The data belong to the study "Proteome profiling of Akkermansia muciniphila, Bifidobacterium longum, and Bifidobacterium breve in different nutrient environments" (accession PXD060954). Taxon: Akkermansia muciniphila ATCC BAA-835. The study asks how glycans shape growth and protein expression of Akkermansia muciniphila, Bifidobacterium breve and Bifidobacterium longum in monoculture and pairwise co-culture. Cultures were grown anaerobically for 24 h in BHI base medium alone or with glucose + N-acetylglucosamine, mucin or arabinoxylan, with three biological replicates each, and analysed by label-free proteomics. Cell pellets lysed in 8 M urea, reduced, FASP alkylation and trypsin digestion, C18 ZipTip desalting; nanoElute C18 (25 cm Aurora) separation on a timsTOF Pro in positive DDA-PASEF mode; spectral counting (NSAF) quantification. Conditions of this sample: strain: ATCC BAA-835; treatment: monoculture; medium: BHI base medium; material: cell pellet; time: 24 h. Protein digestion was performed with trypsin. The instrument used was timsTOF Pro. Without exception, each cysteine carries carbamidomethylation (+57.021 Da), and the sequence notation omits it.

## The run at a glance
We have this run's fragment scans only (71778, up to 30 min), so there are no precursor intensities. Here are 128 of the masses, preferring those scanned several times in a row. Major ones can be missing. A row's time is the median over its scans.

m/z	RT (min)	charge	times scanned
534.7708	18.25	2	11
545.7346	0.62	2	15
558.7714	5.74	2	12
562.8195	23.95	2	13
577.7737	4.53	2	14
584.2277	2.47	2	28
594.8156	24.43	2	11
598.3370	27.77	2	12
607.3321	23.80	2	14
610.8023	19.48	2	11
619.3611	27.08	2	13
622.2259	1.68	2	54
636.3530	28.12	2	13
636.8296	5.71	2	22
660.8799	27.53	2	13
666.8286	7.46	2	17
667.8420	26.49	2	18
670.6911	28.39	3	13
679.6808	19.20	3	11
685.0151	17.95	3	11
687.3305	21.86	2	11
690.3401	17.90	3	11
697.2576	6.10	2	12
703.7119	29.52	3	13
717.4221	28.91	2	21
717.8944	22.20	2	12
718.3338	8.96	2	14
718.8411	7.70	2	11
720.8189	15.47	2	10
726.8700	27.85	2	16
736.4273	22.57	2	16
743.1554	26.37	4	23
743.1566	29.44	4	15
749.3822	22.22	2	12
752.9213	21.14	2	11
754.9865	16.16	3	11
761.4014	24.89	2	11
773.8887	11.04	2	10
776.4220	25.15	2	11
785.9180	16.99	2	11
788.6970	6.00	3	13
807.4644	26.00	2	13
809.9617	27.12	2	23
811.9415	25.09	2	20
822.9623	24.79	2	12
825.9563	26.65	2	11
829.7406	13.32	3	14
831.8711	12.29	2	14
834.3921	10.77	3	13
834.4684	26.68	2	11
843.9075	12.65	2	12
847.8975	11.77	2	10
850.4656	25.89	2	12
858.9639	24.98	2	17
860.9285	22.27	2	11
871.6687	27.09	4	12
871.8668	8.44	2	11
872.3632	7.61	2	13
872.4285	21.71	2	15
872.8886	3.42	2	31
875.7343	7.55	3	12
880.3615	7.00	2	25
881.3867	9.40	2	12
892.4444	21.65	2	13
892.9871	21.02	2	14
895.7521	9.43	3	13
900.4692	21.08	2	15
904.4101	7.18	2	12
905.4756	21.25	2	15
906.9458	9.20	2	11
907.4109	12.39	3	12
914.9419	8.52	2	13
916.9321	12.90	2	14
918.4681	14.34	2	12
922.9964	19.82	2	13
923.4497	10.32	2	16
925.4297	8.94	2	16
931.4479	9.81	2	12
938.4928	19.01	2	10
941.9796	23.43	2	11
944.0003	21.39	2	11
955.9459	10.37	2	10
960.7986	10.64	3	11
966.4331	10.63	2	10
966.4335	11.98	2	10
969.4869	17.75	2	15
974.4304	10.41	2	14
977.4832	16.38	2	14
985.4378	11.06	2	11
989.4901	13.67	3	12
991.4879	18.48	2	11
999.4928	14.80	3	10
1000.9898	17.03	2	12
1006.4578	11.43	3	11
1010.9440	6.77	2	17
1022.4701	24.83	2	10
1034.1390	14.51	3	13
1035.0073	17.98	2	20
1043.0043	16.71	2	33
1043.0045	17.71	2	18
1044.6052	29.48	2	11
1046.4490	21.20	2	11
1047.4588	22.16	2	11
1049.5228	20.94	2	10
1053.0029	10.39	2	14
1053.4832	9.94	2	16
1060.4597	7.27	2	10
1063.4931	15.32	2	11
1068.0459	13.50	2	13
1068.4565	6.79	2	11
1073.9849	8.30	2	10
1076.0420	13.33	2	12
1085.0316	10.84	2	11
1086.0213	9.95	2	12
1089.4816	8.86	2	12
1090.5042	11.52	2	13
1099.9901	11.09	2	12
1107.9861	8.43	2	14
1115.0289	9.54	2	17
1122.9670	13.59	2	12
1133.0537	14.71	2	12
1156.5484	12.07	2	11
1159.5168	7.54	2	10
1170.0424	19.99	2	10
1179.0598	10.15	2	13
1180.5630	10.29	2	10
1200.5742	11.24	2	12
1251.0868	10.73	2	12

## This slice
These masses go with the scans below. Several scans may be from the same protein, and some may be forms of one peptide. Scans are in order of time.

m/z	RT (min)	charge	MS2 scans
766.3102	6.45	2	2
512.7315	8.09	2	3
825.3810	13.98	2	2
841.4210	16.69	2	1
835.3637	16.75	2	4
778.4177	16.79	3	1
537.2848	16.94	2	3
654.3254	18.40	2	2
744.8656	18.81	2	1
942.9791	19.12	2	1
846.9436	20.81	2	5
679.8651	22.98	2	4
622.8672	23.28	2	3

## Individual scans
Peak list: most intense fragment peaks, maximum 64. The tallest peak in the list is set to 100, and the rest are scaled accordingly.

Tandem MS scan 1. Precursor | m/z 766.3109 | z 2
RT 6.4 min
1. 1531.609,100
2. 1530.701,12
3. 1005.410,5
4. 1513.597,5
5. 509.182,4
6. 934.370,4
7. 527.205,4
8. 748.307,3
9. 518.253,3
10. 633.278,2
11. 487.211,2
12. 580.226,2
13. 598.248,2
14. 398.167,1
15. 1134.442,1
Peak assignments:
518.253,y6+
633.278,y7+ +D
748.307,y8+ +D
934.370,y10+ +GE
1005.410,y11+ +A
1134.442,y12+ +E
398.167,b4+
527.205,b5+ +E
598.248,b6+ +A
580.226,b6-H2O+
1531.609,p+
Top hit: GPDQEAGEDDGAGEGK - 0.90
Protein: Cytochrome bd ubiquinol oxidase subunit I (Amuc_1695, B2UM69)

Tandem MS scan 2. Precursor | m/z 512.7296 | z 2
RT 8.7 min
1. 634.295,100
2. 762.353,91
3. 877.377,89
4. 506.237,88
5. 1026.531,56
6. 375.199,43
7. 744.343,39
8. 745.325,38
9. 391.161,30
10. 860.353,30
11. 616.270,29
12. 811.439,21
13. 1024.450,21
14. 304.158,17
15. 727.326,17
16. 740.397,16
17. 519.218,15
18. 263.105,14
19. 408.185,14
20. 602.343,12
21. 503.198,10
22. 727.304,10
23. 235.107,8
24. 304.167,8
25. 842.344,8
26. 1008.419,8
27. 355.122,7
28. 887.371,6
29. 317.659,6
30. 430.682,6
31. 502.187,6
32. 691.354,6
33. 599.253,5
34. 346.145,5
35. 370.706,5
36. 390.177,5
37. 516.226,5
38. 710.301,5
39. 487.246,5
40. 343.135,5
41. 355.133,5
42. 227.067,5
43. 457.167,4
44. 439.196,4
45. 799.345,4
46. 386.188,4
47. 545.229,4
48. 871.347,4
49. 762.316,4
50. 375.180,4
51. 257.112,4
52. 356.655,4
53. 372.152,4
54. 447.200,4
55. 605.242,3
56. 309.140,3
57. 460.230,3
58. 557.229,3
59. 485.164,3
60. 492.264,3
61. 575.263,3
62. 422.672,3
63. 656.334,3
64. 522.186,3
Peak assignments:
304.158,y2+ +ER
375.199,y3+ +A
506.237,y4+ +M
634.295,y5+ +Q
762.353,y6+ +Q
877.377,y7+ +D
439.196,y7++
263.105,b2+ +FD
391.161,b3+ +Q
519.218,b4+ +Q
309.140,y5-NH3++
744.343,y6-H2O+
745.325,y6-NH3+
860.353,y7-NH3+
430.682,y7-NH3++
502.187,b4-NH3+
235.107,a2+
1024.450,p+
372.152,internal DQQ
Top hit: FDQQMAER - 0.99
Protein: 3-deoxy-D-manno-octulosonic acid transferase (Amuc_0474, B2UNU2)

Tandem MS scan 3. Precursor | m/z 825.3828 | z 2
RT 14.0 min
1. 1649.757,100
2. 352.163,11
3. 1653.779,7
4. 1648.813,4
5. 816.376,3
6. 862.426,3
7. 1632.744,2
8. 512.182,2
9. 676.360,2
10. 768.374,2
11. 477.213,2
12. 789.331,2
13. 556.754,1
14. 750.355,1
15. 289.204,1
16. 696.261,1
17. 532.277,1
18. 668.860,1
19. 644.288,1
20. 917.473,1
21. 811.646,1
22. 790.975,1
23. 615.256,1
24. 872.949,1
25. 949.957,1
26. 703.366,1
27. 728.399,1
Peak assignments:
676.360,y6+
862.426,y8+ +AD
352.163,b3+ +DHV
816.376,p-H2O++
1649.757,p+
Top hit: DHVCYIADTTGELR - 0.60
Protein: 3-deoxy-D-manno-octulosonic acid transferase (Amuc_0474, B2UNU2), if the peptide is right

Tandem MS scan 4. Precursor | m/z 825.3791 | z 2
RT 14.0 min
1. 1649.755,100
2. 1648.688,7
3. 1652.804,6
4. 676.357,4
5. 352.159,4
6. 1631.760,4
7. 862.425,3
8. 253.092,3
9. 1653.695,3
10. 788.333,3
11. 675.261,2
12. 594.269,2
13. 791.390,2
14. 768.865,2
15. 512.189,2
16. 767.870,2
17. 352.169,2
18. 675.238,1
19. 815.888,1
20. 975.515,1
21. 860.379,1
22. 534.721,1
Peak assignments:
676.357,y6+
791.390,y7+ +D
862.425,y8+ +A
975.515,y9+ +I
767.870,y13++
253.092,b2+ +DH
352.159,b3+ +V
512.189,b4+ +C
675.261,b5+ +Y
788.333,b6+ +I
1649.755,p+
Top hit: DHVCYIADTTGELR - 0.99
Protein: 3-deoxy-D-manno-octulosonic acid transferase (Amuc_0474, B2UNU2)

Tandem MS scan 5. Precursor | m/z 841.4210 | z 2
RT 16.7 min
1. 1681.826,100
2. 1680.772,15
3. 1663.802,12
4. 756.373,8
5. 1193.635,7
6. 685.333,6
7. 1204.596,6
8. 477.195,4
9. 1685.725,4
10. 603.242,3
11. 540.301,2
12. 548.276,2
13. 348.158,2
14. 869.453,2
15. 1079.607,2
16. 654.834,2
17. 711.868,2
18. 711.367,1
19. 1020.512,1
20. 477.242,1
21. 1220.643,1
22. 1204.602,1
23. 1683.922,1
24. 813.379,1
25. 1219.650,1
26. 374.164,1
Peak assignments:
477.242,y4+
548.276,y5+ +A
685.333,y6+ +H
756.373,y7+ +A
869.453,y8+ +L
540.301,y10++ +PL
1193.635,y11+ +N
654.834,y12++ +D
603.242,b5+
813.379,b7+ +PL
1681.826,p+
374.164,internal AQSS
Top hit: EMLDNPLLAHAQSSR - 0.99
Protein: 3-deoxy-D-manno-octulosonic acid transferase (Amuc_0474, B2UNU2)

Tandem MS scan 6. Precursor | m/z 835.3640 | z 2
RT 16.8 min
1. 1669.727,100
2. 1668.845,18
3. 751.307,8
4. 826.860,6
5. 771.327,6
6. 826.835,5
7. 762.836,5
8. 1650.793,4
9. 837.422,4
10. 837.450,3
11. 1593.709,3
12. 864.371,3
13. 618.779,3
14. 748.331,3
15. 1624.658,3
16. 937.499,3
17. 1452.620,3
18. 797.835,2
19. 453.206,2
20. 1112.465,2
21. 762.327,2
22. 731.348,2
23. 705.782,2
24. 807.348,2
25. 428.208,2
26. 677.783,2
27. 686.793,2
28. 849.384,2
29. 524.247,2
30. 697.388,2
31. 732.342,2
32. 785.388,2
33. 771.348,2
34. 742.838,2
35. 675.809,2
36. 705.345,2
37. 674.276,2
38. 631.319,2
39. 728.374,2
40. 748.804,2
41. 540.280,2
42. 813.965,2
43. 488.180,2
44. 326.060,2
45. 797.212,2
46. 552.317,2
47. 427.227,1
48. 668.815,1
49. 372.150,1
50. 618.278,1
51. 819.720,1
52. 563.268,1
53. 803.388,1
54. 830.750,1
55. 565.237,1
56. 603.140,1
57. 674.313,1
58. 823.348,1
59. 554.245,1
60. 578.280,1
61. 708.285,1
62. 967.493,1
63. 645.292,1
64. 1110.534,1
Peak assignments: -
Top hit: unidentified

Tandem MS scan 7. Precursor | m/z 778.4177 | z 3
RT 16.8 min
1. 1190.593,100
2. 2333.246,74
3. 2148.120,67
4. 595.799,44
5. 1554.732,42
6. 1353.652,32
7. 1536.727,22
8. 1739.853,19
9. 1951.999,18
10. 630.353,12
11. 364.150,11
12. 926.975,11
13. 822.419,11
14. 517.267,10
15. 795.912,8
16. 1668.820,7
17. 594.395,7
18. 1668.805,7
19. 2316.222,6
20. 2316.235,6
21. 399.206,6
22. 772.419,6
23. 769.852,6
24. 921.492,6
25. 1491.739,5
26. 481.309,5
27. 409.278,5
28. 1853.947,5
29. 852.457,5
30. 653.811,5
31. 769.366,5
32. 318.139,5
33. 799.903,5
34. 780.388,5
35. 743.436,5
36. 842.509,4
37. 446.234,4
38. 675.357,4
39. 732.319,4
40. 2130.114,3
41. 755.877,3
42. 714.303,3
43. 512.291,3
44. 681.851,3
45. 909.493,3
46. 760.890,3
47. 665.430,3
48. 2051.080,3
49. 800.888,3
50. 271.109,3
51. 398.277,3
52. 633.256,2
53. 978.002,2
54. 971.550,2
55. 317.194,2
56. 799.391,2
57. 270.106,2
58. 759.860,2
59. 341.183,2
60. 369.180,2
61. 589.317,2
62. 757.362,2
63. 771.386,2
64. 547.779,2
Peak assignments:
317.194,y3+ +AAR
446.234,y4+ +E
517.267,y5+ +A
630.353,y6+ +I
743.436,y7+ +L
842.509,y8+ +V
971.550,y9+ +E
755.877,y14++
799.391,y15++ +S
1668.820,y16+ +A
1739.853,y17+ +A
926.975,y18++ +L
1951.999,y19+ +V
2051.080,y20+ +V
2148.120,y21+ +P
481.309,b5+
594.395,b6+ +L
665.430,b7+ +A
681.851,b14++
1491.739,b15+ +E
795.912,b16++ +V
852.457,b17++ +L
2130.114,y21-H2O+
772.419,p-H2O+++
2333.246,p+
409.278,internal PVVL
Top hit: GKPVVLAASTHDGEEVLIAEAAR - 0.99
Protein: 3-deoxy-D-manno-octulosonic acid transferase (Amuc_0474, B2UNU2)

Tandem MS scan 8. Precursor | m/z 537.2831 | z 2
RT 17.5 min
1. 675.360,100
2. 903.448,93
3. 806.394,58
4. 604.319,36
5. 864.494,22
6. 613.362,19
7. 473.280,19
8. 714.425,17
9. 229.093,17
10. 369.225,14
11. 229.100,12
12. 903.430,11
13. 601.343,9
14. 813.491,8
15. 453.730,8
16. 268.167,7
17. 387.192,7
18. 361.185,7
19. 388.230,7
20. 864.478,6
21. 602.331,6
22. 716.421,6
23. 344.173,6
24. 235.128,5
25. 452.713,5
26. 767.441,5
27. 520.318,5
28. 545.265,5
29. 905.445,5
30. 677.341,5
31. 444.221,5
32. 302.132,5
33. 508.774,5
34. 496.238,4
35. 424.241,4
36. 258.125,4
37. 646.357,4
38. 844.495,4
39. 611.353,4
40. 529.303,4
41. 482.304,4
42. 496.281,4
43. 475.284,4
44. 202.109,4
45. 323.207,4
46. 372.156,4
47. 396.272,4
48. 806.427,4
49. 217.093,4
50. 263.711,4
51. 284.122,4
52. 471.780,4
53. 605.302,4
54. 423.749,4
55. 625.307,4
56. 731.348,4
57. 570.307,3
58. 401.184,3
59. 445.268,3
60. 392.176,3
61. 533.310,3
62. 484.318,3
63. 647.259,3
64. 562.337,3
Peak assignments:
473.280,y4+
604.319,y5+ +M
675.360,y6+ +A
806.394,y7+ +M
903.448,y8+ +P
508.774,y9++ +I
268.167,b3+ +GIP
229.100,internal PM
Top hit: GIPMAMINAR - 0.99
Protein: 3-deoxy-D-manno-octulosonic acid transferase (Amuc_0474, B2UNU2)

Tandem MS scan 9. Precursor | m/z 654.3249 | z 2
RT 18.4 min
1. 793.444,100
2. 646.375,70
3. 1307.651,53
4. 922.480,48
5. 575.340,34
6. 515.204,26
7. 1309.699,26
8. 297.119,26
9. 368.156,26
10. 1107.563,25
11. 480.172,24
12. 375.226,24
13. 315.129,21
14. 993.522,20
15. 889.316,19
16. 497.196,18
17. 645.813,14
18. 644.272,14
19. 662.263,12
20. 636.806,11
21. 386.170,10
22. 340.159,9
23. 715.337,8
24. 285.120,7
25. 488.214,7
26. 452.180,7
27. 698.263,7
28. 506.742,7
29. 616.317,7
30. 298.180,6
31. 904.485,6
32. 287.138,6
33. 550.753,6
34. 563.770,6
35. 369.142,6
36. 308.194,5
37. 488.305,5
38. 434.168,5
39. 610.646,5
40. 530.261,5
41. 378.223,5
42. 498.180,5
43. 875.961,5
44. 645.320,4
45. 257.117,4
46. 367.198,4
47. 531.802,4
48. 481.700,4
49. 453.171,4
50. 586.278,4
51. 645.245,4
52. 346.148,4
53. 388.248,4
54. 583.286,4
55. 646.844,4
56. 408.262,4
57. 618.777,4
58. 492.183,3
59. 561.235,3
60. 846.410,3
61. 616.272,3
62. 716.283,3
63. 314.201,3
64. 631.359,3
Peak assignments:
375.226,y3+ +LDK
488.305,y4+ +I
575.340,y5+ +S
646.375,y6+ +A
793.444,y7+ +F
922.480,y8+ +E
993.522,y9+ +A
1107.563,y10+ +N
315.129,b3+ +EAN
386.170,b4+ +A
515.204,b5+ +E
904.485,y8-H2O+
297.119,b3-H2O+
368.156,b4-H2O+
369.142,b4-NH3+
497.196,b5-H2O+
498.180,b5-NH3+
644.272,b6-H2O+
645.245,b6-NH3+
716.283,b7-NH3+
287.138,a3+
645.320,p-H2O++
645.813,p-NH3++
1307.651,p+
Top hit: EANAEFASILDK - 0.99
Protein: 3-deoxy-D-manno-octulosonic acid transferase (Amuc_0474, B2UNU2)

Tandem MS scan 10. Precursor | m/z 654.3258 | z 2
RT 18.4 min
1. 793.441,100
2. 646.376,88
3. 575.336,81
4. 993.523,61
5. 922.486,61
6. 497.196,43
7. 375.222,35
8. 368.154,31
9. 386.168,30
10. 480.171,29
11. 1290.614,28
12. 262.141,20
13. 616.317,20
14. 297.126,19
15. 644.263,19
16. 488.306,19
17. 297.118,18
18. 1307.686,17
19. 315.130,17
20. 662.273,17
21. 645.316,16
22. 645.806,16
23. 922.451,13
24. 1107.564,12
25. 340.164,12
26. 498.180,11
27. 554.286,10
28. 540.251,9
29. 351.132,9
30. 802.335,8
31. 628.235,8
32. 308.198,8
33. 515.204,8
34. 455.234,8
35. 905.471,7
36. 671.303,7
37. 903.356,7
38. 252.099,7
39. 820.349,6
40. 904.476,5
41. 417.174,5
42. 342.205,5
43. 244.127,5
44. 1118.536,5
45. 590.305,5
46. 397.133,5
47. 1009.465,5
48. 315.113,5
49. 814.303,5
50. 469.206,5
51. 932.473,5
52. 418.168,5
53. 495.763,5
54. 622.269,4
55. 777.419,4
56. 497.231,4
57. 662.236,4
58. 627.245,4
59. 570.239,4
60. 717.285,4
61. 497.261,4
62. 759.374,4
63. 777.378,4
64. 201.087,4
The same precursor as scan 9 and at about the same time. The peaks in common include that scan's y3+, y4+, y5+, y6+, y7+, y8+, y9+ and y10+.
Peak assignments:
262.141,y2+ +DK
375.222,y3+ +L
488.306,y4+ +I
575.336,y5+ +S
646.376,y6+ +A
793.441,y7+ +F
922.486,y8+ +E
993.523,y9+ +A
497.261,y9++
1107.564,y10+ +N
554.286,y10++
201.087,b2+ +EA
315.130,b3+ +N
386.168,b4+ +A
515.204,b5+ +E
662.273,b6+ +F
820.349,b8+ +AS
244.127,y2-H2O+
904.476,y8-H2O+
905.471,y8-NH3+
297.118,b3-H2O+
368.154,b4-H2O+
497.196,b5-H2O+
498.180,b5-NH3+
644.263,b6-H2O+
802.335,b8-H2O+
645.316,p-H2O++
645.806,p-NH3++
Top hit: EANAEFASILDK - 0.99
Protein: 3-deoxy-D-manno-octulosonic acid transferase (Amuc_0474, B2UNU2)

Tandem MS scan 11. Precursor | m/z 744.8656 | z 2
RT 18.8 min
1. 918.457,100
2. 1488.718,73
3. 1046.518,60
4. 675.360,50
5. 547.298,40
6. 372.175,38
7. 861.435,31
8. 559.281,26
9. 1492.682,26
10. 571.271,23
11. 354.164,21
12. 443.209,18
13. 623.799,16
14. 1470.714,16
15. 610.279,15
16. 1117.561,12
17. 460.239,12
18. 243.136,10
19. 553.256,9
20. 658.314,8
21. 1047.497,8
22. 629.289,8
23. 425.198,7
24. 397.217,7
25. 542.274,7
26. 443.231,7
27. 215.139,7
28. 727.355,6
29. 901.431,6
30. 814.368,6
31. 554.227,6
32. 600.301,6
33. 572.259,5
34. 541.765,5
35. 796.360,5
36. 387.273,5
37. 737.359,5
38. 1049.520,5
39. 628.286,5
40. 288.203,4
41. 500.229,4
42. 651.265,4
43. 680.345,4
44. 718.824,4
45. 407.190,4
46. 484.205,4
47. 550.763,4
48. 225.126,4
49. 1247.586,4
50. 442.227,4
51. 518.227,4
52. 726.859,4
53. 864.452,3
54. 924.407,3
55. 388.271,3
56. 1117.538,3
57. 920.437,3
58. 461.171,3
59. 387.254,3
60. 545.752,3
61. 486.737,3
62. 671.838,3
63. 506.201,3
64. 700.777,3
Peak assignments:
288.203,y2+ +LR
387.273,y3+ +V
547.298,y4+ +C
675.360,y5+ +Q
861.435,y6+ +W
918.457,y7+ +G
1046.518,y8+ +Q
1117.561,y9+ +A
559.281,y9++
623.799,y10++ +E
680.345,y11++ +L
243.136,b2+ +EL
372.175,b3+ +E
443.209,b4+ +A
571.271,b5+ +Q
628.286,b6+ +G
814.368,b7+ +W
901.431,y7-NH3+
550.763,y9-NH3++
671.838,y11-NH3++
225.126,b2-H2O+
354.164,b3-H2O+
425.198,b4-H2O+
553.256,b5-H2O+
610.279,b6-H2O+
796.360,b7-H2O+
924.407,b8-H2O+
215.139,a2+
600.301,a6+
1488.718,p+
442.227,internal LEAQ
Top hit: ELEAQGWQCVLR - 0.99
Protein: 3-deoxy-D-manno-octulosonic acid transferase (Amuc_0474, B2UNU2)

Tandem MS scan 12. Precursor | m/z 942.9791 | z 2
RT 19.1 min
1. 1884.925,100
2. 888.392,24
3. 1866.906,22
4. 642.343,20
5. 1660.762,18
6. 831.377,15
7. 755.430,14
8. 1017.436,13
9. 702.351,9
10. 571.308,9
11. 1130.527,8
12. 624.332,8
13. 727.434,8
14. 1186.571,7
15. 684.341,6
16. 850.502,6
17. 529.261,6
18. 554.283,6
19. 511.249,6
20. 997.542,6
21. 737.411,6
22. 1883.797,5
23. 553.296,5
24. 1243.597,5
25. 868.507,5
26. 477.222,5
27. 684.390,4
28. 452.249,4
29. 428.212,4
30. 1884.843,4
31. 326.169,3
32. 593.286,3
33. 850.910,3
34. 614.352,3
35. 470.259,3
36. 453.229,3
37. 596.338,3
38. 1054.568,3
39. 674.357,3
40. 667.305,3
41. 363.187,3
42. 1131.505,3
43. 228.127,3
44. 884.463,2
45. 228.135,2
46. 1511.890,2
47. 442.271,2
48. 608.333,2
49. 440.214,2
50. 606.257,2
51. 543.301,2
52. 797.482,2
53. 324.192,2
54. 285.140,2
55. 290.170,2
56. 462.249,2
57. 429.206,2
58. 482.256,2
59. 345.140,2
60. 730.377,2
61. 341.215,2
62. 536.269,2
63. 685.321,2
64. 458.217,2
Peak assignments:
477.222,y4+
606.257,y5+ +E
831.377,y7+ +PQ
888.392,y8+ +G
1017.436,y9+ +E
1130.527,y10+ +L
1243.597,y11+ +L
850.910,y16++
428.212,b5+
529.261,b6+ +T
642.343,b7+ +L
755.430,b8+ +L
868.507,b9+ +L
997.542,b10+ +E
1054.568,b11+ +G
511.249,b6-H2O+
624.332,b7-H2O+
737.411,b8-H2O+
850.502,b9-H2O+
727.434,a8+
345.140,internal AGDT
Top hit: LAAGDTLLLEGPQEGMNR - 0.99
Protein: TrkA-C domain protein (Amuc_1490, B2UL39)

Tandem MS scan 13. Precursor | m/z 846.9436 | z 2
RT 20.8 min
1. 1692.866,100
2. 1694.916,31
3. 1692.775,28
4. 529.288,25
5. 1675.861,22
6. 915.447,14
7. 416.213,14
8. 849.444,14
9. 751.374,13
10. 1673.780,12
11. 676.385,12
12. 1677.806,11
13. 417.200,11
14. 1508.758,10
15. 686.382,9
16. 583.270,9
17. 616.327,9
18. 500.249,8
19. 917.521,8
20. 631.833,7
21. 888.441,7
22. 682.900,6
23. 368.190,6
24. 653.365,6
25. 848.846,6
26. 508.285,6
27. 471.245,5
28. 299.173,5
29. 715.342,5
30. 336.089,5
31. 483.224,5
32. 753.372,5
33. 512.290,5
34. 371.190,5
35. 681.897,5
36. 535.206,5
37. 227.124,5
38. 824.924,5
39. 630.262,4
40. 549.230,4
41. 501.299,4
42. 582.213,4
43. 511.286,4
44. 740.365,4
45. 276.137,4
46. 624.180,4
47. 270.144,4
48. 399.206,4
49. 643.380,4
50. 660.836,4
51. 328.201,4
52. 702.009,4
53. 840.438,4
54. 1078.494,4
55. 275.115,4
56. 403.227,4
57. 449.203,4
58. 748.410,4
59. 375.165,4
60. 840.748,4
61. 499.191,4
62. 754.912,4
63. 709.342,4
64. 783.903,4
Peak assignments:
676.385,y6+
917.521,y9+ +AGL
1508.758,y14+
299.173,b3+ +IAN
500.249,b5+ +NS
631.833,y12-H2O++
483.224,b5-NH3+
Top hit: IANNSEFAGLSLSELK - 0.55
Protein: TrkA-C domain protein (Amuc_1490, B2UL39), if the peptide is right

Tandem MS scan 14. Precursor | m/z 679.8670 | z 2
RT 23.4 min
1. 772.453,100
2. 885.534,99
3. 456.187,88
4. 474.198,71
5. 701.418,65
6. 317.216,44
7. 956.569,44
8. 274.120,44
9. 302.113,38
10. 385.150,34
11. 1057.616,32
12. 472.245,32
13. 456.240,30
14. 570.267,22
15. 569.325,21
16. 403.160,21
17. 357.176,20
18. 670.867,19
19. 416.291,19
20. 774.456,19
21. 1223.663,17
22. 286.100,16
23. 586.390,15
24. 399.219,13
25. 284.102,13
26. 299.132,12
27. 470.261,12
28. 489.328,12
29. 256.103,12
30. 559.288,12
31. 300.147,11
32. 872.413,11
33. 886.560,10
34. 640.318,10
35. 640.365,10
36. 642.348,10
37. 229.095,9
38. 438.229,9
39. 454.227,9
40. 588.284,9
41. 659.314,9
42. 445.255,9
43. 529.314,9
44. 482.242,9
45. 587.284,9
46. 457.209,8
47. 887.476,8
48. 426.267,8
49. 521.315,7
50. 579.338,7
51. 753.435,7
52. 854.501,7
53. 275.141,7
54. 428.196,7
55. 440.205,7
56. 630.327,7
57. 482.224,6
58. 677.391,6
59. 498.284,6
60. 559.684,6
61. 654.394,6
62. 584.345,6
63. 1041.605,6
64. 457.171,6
Peak assignments:
317.216,y3+ +IGK
416.291,y4+ +V
586.390,y6+ +VA
701.418,y7+ +D
772.453,y8+ +A
885.534,y9+ +L
956.569,y10+ +A
1057.616,y11+ +T
529.314,y11++
302.113,b2+ +DW
403.160,b3+ +T
474.198,b4+ +A
587.284,b5+ +L
872.413,b8+ +ADV
284.102,b2-H2O+
385.150,b3-H2O+
456.187,b4-H2O+
640.318,b6-H2O+
274.120,a2+
559.288,a5+
670.867,p-H2O++
357.176,internal ADVA
399.219,internal LADV
Top hit: DWTALADVAVIGK - 0.99
Protein: 3-deoxy-D-manno-octulosonic acid transferase (Amuc_0474, B2UNU2)

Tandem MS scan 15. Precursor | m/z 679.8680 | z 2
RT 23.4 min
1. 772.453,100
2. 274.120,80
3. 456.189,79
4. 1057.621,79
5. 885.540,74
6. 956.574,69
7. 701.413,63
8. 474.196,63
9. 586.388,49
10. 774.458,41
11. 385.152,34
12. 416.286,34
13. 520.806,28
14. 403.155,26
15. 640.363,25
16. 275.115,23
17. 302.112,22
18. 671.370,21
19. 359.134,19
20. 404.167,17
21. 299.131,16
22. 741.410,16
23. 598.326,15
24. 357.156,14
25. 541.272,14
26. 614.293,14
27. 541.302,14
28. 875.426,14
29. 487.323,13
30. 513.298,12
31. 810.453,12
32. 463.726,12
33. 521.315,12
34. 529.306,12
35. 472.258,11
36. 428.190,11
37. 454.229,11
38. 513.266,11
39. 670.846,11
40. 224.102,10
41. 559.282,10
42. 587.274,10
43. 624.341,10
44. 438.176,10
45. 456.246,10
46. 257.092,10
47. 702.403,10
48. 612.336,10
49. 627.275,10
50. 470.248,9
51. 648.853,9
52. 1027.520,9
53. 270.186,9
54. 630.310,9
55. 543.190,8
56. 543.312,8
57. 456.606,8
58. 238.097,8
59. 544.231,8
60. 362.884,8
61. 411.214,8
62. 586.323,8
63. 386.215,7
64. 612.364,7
Same precursor as scan 14 and at about the same time. Shared peaks include scan 14's y4+, y6+, y7+, y8+, y9+, y10+, y11+ and y11++.
Peak assignments:
416.286,y4+
487.323,y5+ +A
586.388,y6+ +V
701.413,y7+ +D
772.453,y8+ +A
885.540,y9+ +L
956.574,y10+ +A
1057.621,y11+ +T
529.306,y11++
302.112,b2+ +DW
403.155,b3+ +T
474.196,b4+ +A
587.274,b5+ +L
520.806,y11-NH3++
385.152,b3-H2O+
456.189,b4-H2O+
274.120,a2+
559.282,a5+
Top hit: DWTALADVAVIGK - 0.99
Protein: 3-deoxy-D-manno-octulosonic acid transferase (Amuc_0474, B2UNU2)

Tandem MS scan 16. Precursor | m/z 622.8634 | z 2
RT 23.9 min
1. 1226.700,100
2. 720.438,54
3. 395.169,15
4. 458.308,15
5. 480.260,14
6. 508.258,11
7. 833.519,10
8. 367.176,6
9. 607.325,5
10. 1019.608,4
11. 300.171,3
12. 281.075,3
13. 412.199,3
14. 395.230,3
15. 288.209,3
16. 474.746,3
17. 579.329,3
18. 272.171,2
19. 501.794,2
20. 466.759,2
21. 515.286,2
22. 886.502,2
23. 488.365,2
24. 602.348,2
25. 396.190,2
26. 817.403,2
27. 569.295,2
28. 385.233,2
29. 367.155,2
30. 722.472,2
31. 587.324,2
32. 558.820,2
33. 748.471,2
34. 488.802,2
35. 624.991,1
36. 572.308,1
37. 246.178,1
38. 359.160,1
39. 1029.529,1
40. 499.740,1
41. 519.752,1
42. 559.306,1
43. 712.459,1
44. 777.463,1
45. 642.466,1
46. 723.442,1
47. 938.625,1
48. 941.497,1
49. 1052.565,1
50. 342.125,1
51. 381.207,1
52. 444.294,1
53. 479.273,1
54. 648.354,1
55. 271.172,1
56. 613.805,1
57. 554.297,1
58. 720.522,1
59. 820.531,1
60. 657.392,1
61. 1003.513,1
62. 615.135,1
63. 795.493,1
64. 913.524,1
Peak assignments:
458.308,y4+
720.438,y6+ +VY
833.519,y7+ +I
1019.608,y8+ +W
412.199,b3+ +QPW
271.172,y2-NH3+
501.794,y8-NH3++
395.169,b3-NH3+
508.258,b4-NH3+
607.325,b5-NH3+
Top hit: QPWIVYGILR - 0.90
Protein: Cytochrome bd ubiquinol oxidase subunit I (Amuc_1695, B2UM69)

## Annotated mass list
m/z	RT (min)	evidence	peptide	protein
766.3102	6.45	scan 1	GPDQEAGEDDGAGEGK	Cytochrome bd ubiquinol oxidase subunit I (B2UM69)
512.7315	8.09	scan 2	FDQQMAER	3-deoxy-D-manno-octulosonic acid transferase (B2UNU2)
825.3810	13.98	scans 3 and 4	DHVCYIADTTGELR	3-deoxy-D-manno-octulosonic acid transferase (B2UNU2)
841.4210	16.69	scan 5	EMLDNPLLAHAQSSR	3-deoxy-D-manno-octulosonic acid transferase (B2UNU2)
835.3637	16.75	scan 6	no label	-
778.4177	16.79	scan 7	GKPVVLAASTHDGEEVLIAEAAR	3-deoxy-D-manno-octulosonic acid transferase (B2UNU2)
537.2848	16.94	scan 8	GIPMAMINAR	3-deoxy-D-manno-octulosonic acid transferase (B2UNU2)
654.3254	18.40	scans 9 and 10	EANAEFASILDK	3-deoxy-D-manno-octulosonic acid transferase (B2UNU2)
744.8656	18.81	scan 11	ELEAQGWQCVLR	3-deoxy-D-manno-octulosonic acid transferase (B2UNU2)
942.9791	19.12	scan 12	LAAGDTLLLEGPQEGMNR	TrkA-C domain protein (B2UL39)
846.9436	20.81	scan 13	IANNSEFAGLSLSELK (uncertain)	TrkA-C domain protein (B2UL39), if the peptide is right
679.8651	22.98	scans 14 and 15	DWTALADVAVIGK	3-deoxy-D-manno-octulosonic acid transferase (B2UNU2)
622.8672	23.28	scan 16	QPWIVYGILR	Cytochrome bd ubiquinol oxidase subunit I (B2UM69)

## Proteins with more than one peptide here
- Scans 1 and 16: 2 peptides of Cytochrome bd ubiquinol oxidase subunit I (Amuc_1695, B2UM69). These scans cover residues 384-393 and 436-451 of its 459 residues.
- Scans 2, 4, 5, 7, 8, 9, 10, 11, 14 and 15: 8 peptides of 3-deoxy-D-manno-octulosonic acid transferase (Amuc_0474, B2UNU2). These scans cover residues 151-160, 215-222, 224-235, 239-261, 283-294, 305-331 and 387-401 of its 428 residues. Scan 3 may belong here too.